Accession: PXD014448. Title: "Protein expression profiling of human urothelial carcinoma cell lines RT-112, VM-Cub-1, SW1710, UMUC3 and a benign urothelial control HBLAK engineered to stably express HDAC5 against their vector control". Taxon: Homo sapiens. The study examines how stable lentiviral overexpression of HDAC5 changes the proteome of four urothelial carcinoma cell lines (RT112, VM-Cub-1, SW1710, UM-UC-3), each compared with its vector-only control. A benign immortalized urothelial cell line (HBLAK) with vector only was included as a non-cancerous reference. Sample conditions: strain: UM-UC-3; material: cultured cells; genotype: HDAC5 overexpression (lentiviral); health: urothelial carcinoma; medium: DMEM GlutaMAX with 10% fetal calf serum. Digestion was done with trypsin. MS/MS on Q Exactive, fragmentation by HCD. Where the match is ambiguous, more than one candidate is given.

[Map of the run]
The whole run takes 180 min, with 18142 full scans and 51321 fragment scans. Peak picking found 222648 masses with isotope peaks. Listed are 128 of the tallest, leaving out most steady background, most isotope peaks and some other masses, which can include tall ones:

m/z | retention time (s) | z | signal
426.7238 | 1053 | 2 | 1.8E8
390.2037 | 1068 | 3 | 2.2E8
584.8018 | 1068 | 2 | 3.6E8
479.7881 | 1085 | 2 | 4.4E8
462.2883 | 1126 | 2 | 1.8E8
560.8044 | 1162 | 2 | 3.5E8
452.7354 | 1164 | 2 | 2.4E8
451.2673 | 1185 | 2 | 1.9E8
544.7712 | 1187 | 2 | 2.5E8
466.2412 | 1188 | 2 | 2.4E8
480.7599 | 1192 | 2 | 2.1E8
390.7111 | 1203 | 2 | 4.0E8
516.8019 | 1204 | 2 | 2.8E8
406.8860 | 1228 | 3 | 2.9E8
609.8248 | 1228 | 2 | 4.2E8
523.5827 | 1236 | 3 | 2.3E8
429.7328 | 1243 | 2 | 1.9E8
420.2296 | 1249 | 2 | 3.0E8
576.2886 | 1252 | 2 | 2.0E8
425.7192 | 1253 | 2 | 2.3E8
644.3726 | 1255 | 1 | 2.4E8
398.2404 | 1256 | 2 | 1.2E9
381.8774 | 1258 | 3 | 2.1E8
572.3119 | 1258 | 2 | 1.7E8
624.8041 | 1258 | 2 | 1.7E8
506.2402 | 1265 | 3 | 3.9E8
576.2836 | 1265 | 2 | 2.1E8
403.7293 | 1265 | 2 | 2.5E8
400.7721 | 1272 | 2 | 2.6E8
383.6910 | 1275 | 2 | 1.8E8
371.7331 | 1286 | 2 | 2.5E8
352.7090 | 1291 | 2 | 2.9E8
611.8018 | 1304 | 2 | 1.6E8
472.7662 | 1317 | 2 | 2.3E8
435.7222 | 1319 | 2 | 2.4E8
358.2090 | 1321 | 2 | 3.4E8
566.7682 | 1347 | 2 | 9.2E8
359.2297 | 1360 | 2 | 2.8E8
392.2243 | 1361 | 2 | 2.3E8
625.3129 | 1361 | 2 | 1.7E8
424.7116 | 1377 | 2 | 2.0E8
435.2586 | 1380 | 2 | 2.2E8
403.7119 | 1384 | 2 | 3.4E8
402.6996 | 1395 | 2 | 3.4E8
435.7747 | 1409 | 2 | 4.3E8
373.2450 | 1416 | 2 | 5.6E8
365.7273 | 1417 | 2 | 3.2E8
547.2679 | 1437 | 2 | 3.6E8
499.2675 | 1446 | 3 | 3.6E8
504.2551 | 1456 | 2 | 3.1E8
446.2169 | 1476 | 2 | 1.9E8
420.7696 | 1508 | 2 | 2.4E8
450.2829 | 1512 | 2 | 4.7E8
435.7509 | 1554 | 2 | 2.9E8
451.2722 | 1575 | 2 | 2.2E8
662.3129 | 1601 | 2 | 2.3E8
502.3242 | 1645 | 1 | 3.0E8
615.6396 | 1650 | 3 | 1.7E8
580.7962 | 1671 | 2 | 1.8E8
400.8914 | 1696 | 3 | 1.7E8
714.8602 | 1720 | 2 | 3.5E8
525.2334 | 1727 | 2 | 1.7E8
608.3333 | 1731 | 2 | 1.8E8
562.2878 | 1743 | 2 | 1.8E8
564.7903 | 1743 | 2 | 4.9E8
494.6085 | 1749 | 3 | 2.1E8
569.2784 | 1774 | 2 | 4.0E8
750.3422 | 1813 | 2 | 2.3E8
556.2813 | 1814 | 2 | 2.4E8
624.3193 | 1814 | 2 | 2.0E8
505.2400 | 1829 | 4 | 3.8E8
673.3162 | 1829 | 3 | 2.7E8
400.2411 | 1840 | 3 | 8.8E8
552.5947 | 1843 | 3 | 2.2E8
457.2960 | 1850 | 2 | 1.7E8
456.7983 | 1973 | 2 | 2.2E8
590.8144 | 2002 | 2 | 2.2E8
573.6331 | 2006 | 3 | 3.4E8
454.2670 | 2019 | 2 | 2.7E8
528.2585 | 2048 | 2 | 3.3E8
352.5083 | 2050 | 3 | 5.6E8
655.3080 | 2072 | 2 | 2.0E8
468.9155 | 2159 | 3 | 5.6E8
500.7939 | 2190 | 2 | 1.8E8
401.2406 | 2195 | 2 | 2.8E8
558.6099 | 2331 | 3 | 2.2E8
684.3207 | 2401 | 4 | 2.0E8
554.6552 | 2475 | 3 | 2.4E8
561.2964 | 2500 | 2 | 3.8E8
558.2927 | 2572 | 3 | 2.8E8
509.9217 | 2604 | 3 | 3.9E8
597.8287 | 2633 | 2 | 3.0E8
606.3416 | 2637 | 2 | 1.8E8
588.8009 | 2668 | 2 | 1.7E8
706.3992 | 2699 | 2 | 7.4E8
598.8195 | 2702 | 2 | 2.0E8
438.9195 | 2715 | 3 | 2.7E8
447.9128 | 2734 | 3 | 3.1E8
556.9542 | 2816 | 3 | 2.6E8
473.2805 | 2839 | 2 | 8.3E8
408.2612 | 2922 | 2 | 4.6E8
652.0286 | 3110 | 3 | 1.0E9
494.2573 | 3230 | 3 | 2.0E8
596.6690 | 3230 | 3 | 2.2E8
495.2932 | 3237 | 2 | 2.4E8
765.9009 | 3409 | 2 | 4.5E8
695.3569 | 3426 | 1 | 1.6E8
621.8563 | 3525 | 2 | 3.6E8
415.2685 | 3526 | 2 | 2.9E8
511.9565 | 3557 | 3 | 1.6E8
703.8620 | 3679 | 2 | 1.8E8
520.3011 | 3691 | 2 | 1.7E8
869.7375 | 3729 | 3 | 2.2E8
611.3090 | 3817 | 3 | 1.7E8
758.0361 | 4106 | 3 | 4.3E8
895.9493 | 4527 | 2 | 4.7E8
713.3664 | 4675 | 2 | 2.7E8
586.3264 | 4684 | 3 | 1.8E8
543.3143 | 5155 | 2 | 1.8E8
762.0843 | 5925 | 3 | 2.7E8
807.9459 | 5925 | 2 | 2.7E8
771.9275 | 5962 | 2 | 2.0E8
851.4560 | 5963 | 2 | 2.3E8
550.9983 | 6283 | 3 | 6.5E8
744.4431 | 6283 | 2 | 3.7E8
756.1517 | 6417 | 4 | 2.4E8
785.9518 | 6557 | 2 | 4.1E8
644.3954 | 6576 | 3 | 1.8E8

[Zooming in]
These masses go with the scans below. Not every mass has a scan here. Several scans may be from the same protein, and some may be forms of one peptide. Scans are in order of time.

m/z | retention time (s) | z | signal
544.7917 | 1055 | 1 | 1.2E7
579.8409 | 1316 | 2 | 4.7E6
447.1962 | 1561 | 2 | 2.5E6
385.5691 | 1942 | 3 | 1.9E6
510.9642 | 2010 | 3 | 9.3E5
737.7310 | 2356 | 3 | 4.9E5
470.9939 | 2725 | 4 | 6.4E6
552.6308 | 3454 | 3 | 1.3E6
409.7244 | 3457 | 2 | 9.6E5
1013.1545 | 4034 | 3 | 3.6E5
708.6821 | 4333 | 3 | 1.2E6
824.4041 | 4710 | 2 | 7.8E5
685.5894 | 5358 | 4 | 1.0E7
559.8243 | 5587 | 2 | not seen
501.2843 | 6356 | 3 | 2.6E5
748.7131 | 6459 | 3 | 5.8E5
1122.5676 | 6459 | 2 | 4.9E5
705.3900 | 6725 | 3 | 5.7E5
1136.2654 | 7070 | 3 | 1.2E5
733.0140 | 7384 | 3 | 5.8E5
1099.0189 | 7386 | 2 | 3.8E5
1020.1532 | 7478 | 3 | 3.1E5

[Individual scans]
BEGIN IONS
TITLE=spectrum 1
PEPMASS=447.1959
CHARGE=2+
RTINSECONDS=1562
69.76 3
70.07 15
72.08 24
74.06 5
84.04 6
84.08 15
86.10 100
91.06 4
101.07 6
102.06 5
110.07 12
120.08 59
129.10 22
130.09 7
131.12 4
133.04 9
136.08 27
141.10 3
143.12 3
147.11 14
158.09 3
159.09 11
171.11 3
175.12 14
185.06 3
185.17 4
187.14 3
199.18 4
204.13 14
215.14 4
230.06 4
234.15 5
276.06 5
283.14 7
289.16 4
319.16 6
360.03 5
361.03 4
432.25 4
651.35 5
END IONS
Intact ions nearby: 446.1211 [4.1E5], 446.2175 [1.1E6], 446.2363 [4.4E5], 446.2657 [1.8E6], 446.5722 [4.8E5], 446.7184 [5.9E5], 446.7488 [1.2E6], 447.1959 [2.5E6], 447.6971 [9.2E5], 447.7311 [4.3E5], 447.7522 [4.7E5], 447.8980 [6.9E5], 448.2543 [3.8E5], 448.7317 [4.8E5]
Matches:
  C(cam)DWLDGK [0.99]
From: Peptidyl-prolyl cis-trans isomerase H (PPIH, O43447)
Peak annotations: 84.08 is Imm-K-NH3; 86.10 is Imm-L/I; 129.10 is y1-H2O; 130.09 is y1-NH3; 133.04 is a1; 147.11 is y1; 159.09 is Imm-W; 204.13 is y2; 276.06 is b2; 319.16 is y3; 432.25 is y4

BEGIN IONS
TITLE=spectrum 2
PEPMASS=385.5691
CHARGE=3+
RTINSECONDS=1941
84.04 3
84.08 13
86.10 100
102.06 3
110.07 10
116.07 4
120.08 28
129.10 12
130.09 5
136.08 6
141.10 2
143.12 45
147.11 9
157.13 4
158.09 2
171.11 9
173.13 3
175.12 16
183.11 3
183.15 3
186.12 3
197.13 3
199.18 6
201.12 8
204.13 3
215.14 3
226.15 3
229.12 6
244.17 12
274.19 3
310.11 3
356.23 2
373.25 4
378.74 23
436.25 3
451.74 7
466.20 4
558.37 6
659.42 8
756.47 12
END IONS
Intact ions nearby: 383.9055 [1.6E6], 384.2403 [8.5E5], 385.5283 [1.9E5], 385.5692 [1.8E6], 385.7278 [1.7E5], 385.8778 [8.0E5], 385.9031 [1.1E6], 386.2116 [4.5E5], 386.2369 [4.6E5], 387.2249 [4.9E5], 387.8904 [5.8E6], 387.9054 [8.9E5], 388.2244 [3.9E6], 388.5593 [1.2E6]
Matches:
  KKQQKPELR [0.35]
  something unlisted [0.65]
From: Receptor-type tyrosine-protein phosphatase H (PTPRH, Q9HD43), if the peptide is right
Peak annotations: 84.04 is Imm-E-H2O; 84.08 is Imm-K-NH3; 86.10 is Imm-L/I; 102.06 is Imm-E; 129.10 is b2(2+); 158.09 is y1-NH3; 175.12 is y1

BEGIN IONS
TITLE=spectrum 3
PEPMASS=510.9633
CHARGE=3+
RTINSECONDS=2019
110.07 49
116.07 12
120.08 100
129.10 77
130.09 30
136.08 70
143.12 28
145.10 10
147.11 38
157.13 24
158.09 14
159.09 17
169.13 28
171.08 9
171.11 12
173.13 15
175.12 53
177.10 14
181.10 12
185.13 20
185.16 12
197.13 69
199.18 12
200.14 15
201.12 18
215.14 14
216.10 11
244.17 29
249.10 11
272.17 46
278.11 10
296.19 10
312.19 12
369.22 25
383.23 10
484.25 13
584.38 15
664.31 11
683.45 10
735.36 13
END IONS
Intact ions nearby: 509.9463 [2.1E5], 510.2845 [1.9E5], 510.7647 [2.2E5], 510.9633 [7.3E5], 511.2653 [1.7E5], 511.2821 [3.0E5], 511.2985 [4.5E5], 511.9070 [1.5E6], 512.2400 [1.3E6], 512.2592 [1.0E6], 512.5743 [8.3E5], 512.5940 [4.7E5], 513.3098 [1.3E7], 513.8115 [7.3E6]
Matches:
  KATAVLVIASTDVDK [0.90]
From: Eukaryotic translation initiation factor 2A (EIF2A, Q9BY44)
Peak annotations: 129.10 is y1-H2O; 130.09 is y1-NH3; 147.11 is y1; 200.14 is b2; 584.38 is b6; 664.31 is y6; 683.45 is b7; 735.36 is y7

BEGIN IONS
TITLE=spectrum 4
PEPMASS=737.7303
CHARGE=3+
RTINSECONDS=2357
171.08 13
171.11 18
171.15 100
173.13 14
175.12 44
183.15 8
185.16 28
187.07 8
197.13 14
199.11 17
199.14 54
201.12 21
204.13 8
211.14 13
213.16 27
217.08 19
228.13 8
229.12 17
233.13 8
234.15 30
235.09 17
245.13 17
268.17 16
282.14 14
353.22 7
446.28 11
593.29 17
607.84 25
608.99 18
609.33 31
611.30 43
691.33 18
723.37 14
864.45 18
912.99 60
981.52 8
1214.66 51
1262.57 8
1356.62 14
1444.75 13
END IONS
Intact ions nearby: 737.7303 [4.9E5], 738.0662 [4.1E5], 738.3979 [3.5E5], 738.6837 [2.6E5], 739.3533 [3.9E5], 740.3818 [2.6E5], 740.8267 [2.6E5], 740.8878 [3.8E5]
Matches:
  VVSTPPSVTEPPEKELSTVSK [0.90]
From: A-kinase anchor protein 1, mitochondrial (AKAP1, Q92667)
Peak annotations: 171.11 is int. TP-CO; 171.15 is a2; 173.13 is int. VT-CO; 199.11 is int. TP; 199.14 is b2; 201.12 is int. VT; 234.15 is y2; 268.17 is b3-H2O; 282.14 is int. PPS; 607.84 is y11(2+); 611.30 is int. PPSVTE; 864.45 is y16(2+); 912.99 is y17(2+); 1214.66 is y11; 1444.75 is y13

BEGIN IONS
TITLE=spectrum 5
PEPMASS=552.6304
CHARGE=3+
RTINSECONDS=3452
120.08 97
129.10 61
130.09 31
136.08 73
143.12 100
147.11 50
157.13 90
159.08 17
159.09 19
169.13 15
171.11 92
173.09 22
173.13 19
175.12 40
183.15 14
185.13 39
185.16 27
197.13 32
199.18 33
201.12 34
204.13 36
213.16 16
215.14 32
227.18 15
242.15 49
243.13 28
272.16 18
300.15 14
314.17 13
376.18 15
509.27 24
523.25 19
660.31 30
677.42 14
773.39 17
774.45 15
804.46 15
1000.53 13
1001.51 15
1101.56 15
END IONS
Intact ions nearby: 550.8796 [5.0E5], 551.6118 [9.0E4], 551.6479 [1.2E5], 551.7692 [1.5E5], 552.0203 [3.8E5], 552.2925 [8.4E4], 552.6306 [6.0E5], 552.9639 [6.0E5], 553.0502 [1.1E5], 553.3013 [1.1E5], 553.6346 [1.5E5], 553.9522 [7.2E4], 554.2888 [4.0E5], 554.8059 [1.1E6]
Matches:
  VAAIEATGAVIHFGN(deam)GK [0.98]
From: Dynein axonemal assembly factor 5 (DNAAF5, Q86Y56)
Peak annotations: 120.08 is Imm-F; 129.10 is y1-H2O; 130.09 is y1-NH3; 143.12 is a2; 147.11 is y1; 157.13 is int. AI-CO; 159.08 is int. TG; 171.11 is b2; 173.09 is int. AT; 185.13 is int. AI; 185.16 is int. VI-CO; 204.13 is y2; 213.16 is int. VI; 215.14 is int. IE-CO; 242.15 is b3; 243.13 is int. IE; 314.17 is int. AIE; 376.18 is y4; 523.25 is y5; 660.31 is y6; 773.39 is y7; 1000.53 is y10; 1101.56 is y11

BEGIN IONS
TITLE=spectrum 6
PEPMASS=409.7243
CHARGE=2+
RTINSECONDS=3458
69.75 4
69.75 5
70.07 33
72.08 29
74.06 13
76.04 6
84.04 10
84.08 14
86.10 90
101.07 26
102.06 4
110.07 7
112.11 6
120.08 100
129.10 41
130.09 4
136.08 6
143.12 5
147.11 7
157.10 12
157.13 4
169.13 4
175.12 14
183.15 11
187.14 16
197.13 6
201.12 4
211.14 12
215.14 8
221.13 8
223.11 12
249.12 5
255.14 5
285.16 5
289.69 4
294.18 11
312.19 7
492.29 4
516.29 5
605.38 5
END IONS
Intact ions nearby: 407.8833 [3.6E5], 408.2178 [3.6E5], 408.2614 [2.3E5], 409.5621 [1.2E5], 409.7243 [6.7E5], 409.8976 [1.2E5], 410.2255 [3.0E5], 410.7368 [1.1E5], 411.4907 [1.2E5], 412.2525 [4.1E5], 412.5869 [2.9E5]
Matches: unknown

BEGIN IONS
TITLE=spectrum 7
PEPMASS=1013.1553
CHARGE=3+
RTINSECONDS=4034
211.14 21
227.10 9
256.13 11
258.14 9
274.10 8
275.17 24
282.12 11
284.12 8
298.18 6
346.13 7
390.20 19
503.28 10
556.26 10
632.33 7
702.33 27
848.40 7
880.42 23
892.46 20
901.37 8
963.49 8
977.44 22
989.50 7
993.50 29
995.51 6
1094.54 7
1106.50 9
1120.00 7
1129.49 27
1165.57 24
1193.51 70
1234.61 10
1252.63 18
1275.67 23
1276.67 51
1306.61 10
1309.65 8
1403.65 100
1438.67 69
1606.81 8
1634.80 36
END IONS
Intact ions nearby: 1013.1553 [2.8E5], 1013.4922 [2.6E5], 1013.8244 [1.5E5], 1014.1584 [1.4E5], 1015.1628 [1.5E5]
Matches:
  SSVSDAPVHITASGEPVPISEESEELDQK [0.99]
From: Chromodomain-helicase-DNA-binding protein 1 (CHD1, O14646)
Peak annotations: 211.14 is int. PI; 227.10 is int. EP; 256.13 is b3-H2O; 258.14 is y2-NH3; 274.10 is int. SDA; 275.17 is y2; 284.12 is int. DAP; 298.18 is int. PIS; 346.13 is int. SEE; 390.20 is y3; 503.28 is y4; 556.26 is int. PISEE; 632.33 is y5; 702.33 is y12(2+); 848.40 is y7; 880.42 is b9; 977.44 is y8; 993.50 is b10; 1094.54 is b11; 1106.50 is y9; 1165.57 is b12; 1193.51 is y10; 1234.61 is b13-H2O; 1252.63 is b13; 1306.61 is y11; 1309.65 is b14; 1403.65 is y12; 1438.67 is b15; 1606.81 is a17; 1634.80 is b17

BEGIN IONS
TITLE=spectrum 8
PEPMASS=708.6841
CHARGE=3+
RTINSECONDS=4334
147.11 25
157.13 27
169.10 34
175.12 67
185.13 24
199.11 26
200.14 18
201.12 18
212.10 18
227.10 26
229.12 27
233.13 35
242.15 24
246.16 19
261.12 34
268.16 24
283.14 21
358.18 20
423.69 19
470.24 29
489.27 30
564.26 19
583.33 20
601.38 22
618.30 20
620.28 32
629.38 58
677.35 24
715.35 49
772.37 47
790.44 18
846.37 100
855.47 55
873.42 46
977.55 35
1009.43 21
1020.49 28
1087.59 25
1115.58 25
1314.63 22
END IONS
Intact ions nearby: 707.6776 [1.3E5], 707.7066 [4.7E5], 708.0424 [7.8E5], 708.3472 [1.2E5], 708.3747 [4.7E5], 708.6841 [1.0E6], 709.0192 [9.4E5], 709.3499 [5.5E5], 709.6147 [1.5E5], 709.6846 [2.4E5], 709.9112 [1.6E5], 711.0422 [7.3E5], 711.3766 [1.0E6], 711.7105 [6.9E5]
Matches:
  VQKEDIEVYFTGPGWEAR [0.80]
  something unlisted [0.20]
Peak annotations: 175.12 is y1; 200.14 is a2; 212.10 is int. GPG; 246.16 is y2; 358.18 is y6(2+); 618.30 is y5; 715.35 is y6; 772.37 is y7; 873.42 is y8; 1020.49 is y9

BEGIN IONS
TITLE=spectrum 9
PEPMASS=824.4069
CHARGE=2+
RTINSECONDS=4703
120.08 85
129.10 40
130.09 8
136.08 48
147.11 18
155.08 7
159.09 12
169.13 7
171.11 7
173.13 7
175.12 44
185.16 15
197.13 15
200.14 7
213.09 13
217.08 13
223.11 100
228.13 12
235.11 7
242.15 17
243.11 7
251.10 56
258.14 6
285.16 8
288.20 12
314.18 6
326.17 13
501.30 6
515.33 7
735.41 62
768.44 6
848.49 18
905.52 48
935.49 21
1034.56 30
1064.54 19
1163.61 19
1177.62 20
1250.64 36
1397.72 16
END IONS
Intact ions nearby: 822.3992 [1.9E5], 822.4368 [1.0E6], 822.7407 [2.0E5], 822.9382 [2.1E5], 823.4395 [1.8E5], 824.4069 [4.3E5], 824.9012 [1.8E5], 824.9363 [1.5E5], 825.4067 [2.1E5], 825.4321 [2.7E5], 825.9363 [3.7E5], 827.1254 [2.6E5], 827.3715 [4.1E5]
Matches:
  SYFSEEGIGYNIIR [0.99]
From: Lysosomal acid glucosylceramidase (GBA1, P04062)
Peak annotations: 120.08 is Imm-F; 136.08 is Imm-Y; 171.11 is int. GI; 175.12 is y1; 200.14 is int. NI-CO; 217.08 is int. SE; 223.11 is a2; 228.13 is int. NI; 235.11 is int. FS; 251.10 is b2; 288.20 is y2; 515.33 is y4; 735.41 is y6; 848.49 is y7; 905.52 is y8; 1034.56 is y9; 1163.61 is y10; 1250.64 is y11

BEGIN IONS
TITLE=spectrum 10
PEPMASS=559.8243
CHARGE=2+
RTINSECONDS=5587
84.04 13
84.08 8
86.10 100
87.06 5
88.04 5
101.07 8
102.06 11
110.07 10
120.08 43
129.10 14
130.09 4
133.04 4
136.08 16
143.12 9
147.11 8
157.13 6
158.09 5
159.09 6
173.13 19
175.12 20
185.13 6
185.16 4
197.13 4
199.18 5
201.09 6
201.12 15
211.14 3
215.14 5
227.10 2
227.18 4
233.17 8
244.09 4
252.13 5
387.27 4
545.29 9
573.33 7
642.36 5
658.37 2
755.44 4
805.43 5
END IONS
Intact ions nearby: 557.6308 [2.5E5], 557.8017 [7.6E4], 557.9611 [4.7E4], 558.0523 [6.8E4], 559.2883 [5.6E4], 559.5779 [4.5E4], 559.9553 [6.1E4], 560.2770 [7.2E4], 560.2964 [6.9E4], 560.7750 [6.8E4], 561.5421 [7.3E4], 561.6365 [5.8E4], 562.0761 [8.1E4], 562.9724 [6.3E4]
Matches:
  SILFLPC(cam)LR [0.98]
From: STEAP1 protein (STEAP1, Q9UHE8)
Peak annotations: 86.10 is Imm-L/I; 120.08 is Imm-F; 133.04 is Imm-C(cam); 158.09 is y1-NH3; 173.13 is a2; 175.12 is y1; 199.18 is int. IL-CO; 201.12 is b2; 211.14 is int. LP; 227.18 is int. IL; 545.29 is y4; 658.37 is y5; 805.43 is y6

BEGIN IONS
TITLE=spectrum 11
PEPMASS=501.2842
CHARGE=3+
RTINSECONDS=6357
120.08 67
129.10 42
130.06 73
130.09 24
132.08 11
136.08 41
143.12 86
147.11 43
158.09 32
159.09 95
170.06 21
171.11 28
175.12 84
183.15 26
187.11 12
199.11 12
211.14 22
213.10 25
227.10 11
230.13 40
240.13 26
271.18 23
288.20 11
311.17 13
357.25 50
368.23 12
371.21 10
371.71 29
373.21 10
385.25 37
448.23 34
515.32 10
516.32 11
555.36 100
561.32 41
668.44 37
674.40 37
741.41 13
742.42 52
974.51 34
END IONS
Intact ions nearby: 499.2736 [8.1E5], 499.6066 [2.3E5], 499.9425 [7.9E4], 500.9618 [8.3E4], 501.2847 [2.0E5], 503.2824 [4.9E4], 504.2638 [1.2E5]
Matches:
  AVASVVGGWLLC(cam)LR via the M+1 peak [0.99]
From: Dynein axonemal assembly factor 5 (DNAAF5, Q86Y56)
Peak annotations: 143.12 is a2; 158.09 is y1-NH3; 159.09 is Imm-W; 171.11 is b2; 175.12 is y1; 271.18 is y2-NH3; 288.20 is y2; 311.17 is b4-H2O; 448.23 is y3; 561.32 is y4; 674.40 is y5

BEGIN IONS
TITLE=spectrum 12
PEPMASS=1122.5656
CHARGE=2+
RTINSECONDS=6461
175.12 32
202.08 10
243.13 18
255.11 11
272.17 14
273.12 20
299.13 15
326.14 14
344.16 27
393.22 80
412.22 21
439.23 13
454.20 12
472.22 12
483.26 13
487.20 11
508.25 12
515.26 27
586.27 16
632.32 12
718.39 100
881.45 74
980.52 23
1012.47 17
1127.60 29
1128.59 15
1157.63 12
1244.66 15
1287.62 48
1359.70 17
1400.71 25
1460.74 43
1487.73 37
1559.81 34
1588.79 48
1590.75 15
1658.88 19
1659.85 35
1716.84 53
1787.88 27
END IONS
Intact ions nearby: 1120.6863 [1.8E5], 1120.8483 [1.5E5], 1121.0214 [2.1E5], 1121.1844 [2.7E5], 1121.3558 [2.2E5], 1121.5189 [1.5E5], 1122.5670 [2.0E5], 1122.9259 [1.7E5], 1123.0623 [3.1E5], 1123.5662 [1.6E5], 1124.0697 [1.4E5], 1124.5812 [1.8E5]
Matches:
  IEEDVVVTDSGIELLTC(cam)VPR [0.90]
From: Xaa-Pro dipeptidase (PEPD, P12955)
Peak annotations: 175.12 is y1; 243.13 is b2; 272.17 is y2; 487.20 is b4; 586.27 is b5; 632.32 is y5; 1157.63 is y10; 1244.66 is y11; 1359.70 is y12; 1460.74 is y13; 1559.81 is y14; 1658.88 is y15

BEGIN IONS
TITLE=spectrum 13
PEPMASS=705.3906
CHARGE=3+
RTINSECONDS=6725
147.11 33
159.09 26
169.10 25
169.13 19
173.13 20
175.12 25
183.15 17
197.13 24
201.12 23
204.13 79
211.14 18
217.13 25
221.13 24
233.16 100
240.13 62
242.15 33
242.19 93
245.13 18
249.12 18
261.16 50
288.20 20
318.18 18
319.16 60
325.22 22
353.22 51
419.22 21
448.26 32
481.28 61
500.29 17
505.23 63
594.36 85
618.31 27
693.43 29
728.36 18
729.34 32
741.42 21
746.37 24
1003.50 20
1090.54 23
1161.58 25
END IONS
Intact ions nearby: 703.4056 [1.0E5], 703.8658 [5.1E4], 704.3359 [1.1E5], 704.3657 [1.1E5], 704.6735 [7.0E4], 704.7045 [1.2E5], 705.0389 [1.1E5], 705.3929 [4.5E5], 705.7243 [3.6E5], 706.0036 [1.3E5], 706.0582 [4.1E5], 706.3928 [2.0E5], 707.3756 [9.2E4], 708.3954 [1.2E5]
Matches:
  IFPAALQLVASGTVQLGEN(deam)GK [0.98]
From: Trifunctional purine biosynthetic protein adenosine-3 (GART, P22102)
Peak annotations: 147.11 is y1; 169.10 is int. PA; 173.13 is int. TV-CO; 201.12 is int. TV; 204.13 is y2; 217.13 is int. FP-CO; 233.16 is a2; 240.13 is int. PAA; 242.15 is int. LQ; 245.13 is int. FP; 261.16 is b2; 319.16 is y3; 353.22 is int. PAAL; 481.28 is int. PAALQ; 500.29 is b5; 505.23 is y5; 594.36 is int. PAALQL; 618.31 is y6; 728.36 is y7-H2O; 729.34 is y7-NH3; 741.42 is b7; 746.37 is y7; 1003.50 is y10; 1090.54 is y11; 1161.58 is y12

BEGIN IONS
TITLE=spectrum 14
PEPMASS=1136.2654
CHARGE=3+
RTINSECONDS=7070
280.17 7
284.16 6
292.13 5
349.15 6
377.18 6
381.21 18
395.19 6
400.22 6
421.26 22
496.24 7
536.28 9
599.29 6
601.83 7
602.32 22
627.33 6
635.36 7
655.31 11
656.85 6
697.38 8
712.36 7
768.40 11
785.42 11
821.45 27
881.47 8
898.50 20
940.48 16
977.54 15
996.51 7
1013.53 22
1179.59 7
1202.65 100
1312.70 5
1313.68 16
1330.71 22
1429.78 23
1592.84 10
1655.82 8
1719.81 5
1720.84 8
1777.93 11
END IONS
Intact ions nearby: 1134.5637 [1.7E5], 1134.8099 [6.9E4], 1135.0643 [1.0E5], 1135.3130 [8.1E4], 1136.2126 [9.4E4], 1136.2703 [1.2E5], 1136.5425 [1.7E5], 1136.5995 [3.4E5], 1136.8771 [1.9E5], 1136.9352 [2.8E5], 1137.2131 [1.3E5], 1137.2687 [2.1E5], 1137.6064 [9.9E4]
Matches:
  VGLVASQKN(deam)DLDAVALM(ox)HPDGSAVVVVLNRSSK [0.30]
  VGLVASQ(deam)KNDLDAVALM(ox)HPDGSAVVVVLNRSSK [0.05]
  something unlisted [0.65]
From: Lysosomal acid glucosylceramidase (GBA1, P04062), if the peptide is right
Peak annotations for the first candidate: 656.85 is b13(2+); 697.38 is b14-H2O(2+); 881.47 is b9-NH3; 898.50 is b9; 940.48 is b18(2+); 996.51 is b10-NH3; 1013.53 is b10; 1312.70 is b13

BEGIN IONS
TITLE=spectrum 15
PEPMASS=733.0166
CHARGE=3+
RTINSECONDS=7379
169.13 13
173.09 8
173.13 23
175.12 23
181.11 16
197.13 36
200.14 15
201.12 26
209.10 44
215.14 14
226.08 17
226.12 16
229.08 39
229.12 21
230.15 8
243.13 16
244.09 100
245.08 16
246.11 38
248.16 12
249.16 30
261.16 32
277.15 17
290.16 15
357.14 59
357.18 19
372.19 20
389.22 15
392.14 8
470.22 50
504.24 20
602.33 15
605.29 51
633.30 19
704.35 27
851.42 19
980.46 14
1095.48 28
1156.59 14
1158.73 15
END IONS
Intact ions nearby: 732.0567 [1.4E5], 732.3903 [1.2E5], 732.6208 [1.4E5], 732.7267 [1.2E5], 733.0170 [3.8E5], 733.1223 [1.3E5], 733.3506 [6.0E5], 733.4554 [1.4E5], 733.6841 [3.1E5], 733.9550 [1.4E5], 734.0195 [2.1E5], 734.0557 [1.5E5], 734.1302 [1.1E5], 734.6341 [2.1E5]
Matches:
  (ac)-ADQLYLENIDEFVTDQNK [0.99]
From: DNA polymerase delta subunit 3 (POLD3, Q15054)
Peak annotations: 229.08 is b2; 261.16 is y2; 357.14 is b3; 357.18 is int. DQL; 372.19 is y3-NH3; 389.22 is y3; 392.14 is int. DEF; 470.22 is b4; 504.24 is y4; 605.29 is y5; 633.30 is b5; 704.35 is y6; 851.42 is y7; 980.46 is y8; 1095.48 is y9

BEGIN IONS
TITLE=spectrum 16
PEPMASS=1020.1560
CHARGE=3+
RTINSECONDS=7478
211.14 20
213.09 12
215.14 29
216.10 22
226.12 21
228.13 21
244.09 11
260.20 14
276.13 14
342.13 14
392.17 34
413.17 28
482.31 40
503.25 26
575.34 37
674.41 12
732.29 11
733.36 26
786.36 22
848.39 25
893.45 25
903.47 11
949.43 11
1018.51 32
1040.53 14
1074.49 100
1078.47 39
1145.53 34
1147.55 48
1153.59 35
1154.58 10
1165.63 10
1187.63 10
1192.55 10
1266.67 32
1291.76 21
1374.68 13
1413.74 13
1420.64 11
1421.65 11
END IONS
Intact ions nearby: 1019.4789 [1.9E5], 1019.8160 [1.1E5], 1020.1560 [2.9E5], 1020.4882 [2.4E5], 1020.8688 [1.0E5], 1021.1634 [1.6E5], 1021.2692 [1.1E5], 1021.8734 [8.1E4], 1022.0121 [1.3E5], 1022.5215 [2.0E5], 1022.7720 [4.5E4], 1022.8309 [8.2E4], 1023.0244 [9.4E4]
Matches:
  LEPTLENLENLDVSAFQAPEDLLDGC(cam)R [0.90]
From: DNA topoisomerase 2-binding protein 1 (TOPBP1, Q92547)
Peak annotations: 215.14 is a2; 342.13 is int. PED; 392.17 is y3; 413.17 is int. APED; 733.36 is y6; 848.39 is y7; 893.45 is b8-NH3; 1074.49 is y9; 1145.53 is y10; 1153.59 is b10; 1266.67 is b11; 1420.64 is y12; 1421.65 is y12 M+1

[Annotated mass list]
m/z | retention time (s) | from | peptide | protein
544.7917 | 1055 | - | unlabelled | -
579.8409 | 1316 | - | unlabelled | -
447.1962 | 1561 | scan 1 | C(cam)DWLDGK | PPIH
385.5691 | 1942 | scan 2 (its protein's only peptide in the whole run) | KKQQKPELR (only a guess) | PTPRH, if the peptide is right (rests on one peptide)
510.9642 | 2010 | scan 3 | KATAVLVIASTDVDK | EIF2A
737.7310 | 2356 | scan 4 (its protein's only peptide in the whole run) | VVSTPPSVTEPPEKELSTVSK | AKAP1 (rests on one peptide)
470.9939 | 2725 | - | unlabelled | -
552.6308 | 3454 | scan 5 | VAAIEATGAVIHFGN(deam)GK | DNAAF5
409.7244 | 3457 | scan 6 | unlabelled | -
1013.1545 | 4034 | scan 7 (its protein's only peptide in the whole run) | SSVSDAPVHITASGEPVPISEESEELDQK | CHD1 (rests on one peptide)
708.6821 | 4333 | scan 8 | VQKEDIEVYFTGPGWEAR (uncertain) | -
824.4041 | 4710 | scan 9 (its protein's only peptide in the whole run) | SYFSEEGIGYNIIR | GBA1 (rests on one peptide)
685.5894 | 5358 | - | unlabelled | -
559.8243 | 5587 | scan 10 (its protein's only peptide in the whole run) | SILFLPC(cam)LR | STEAP1 (rests on one peptide)
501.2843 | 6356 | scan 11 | AVASVVGGWLLC(cam)LR via the M+1 peak | DNAAF5
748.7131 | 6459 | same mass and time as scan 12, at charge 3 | IEEDVVVTDSGIELLTC(cam)VPR | PEPD
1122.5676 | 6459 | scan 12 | IEEDVVVTDSGIELLTC(cam)VPR | PEPD
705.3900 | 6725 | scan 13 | IFPAALQLVASGTVQLGEN(deam)GK | GART
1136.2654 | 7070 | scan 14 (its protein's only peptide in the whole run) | VGLVASQKN(deam)DLDAVALM(ox)HPDGSAVVVVLNRSSK (only a guess) | GBA1, if the peptide is right (rests on one peptide)
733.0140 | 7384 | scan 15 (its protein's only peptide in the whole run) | (ac)-ADQLYLENIDEFVTDQNK | POLD3 (rests on one peptide)
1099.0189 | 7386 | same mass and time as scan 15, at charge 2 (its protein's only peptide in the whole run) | (ac)-ADQLYLENIDEFVTDQNK | POLD3 (rests on one peptide)
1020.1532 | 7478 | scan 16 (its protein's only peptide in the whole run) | LEPTLENLENLDVSAFQAPEDLLDGC(cam)R | TOPBP1 (rests on one peptide)

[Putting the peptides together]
- Scans 5 and 11: 2 peptides of Dynein axonemal assembly factor 5 (DNAAF5, Q86Y56). These scans cover residues 225-241 and 264-277 of its 855 residues.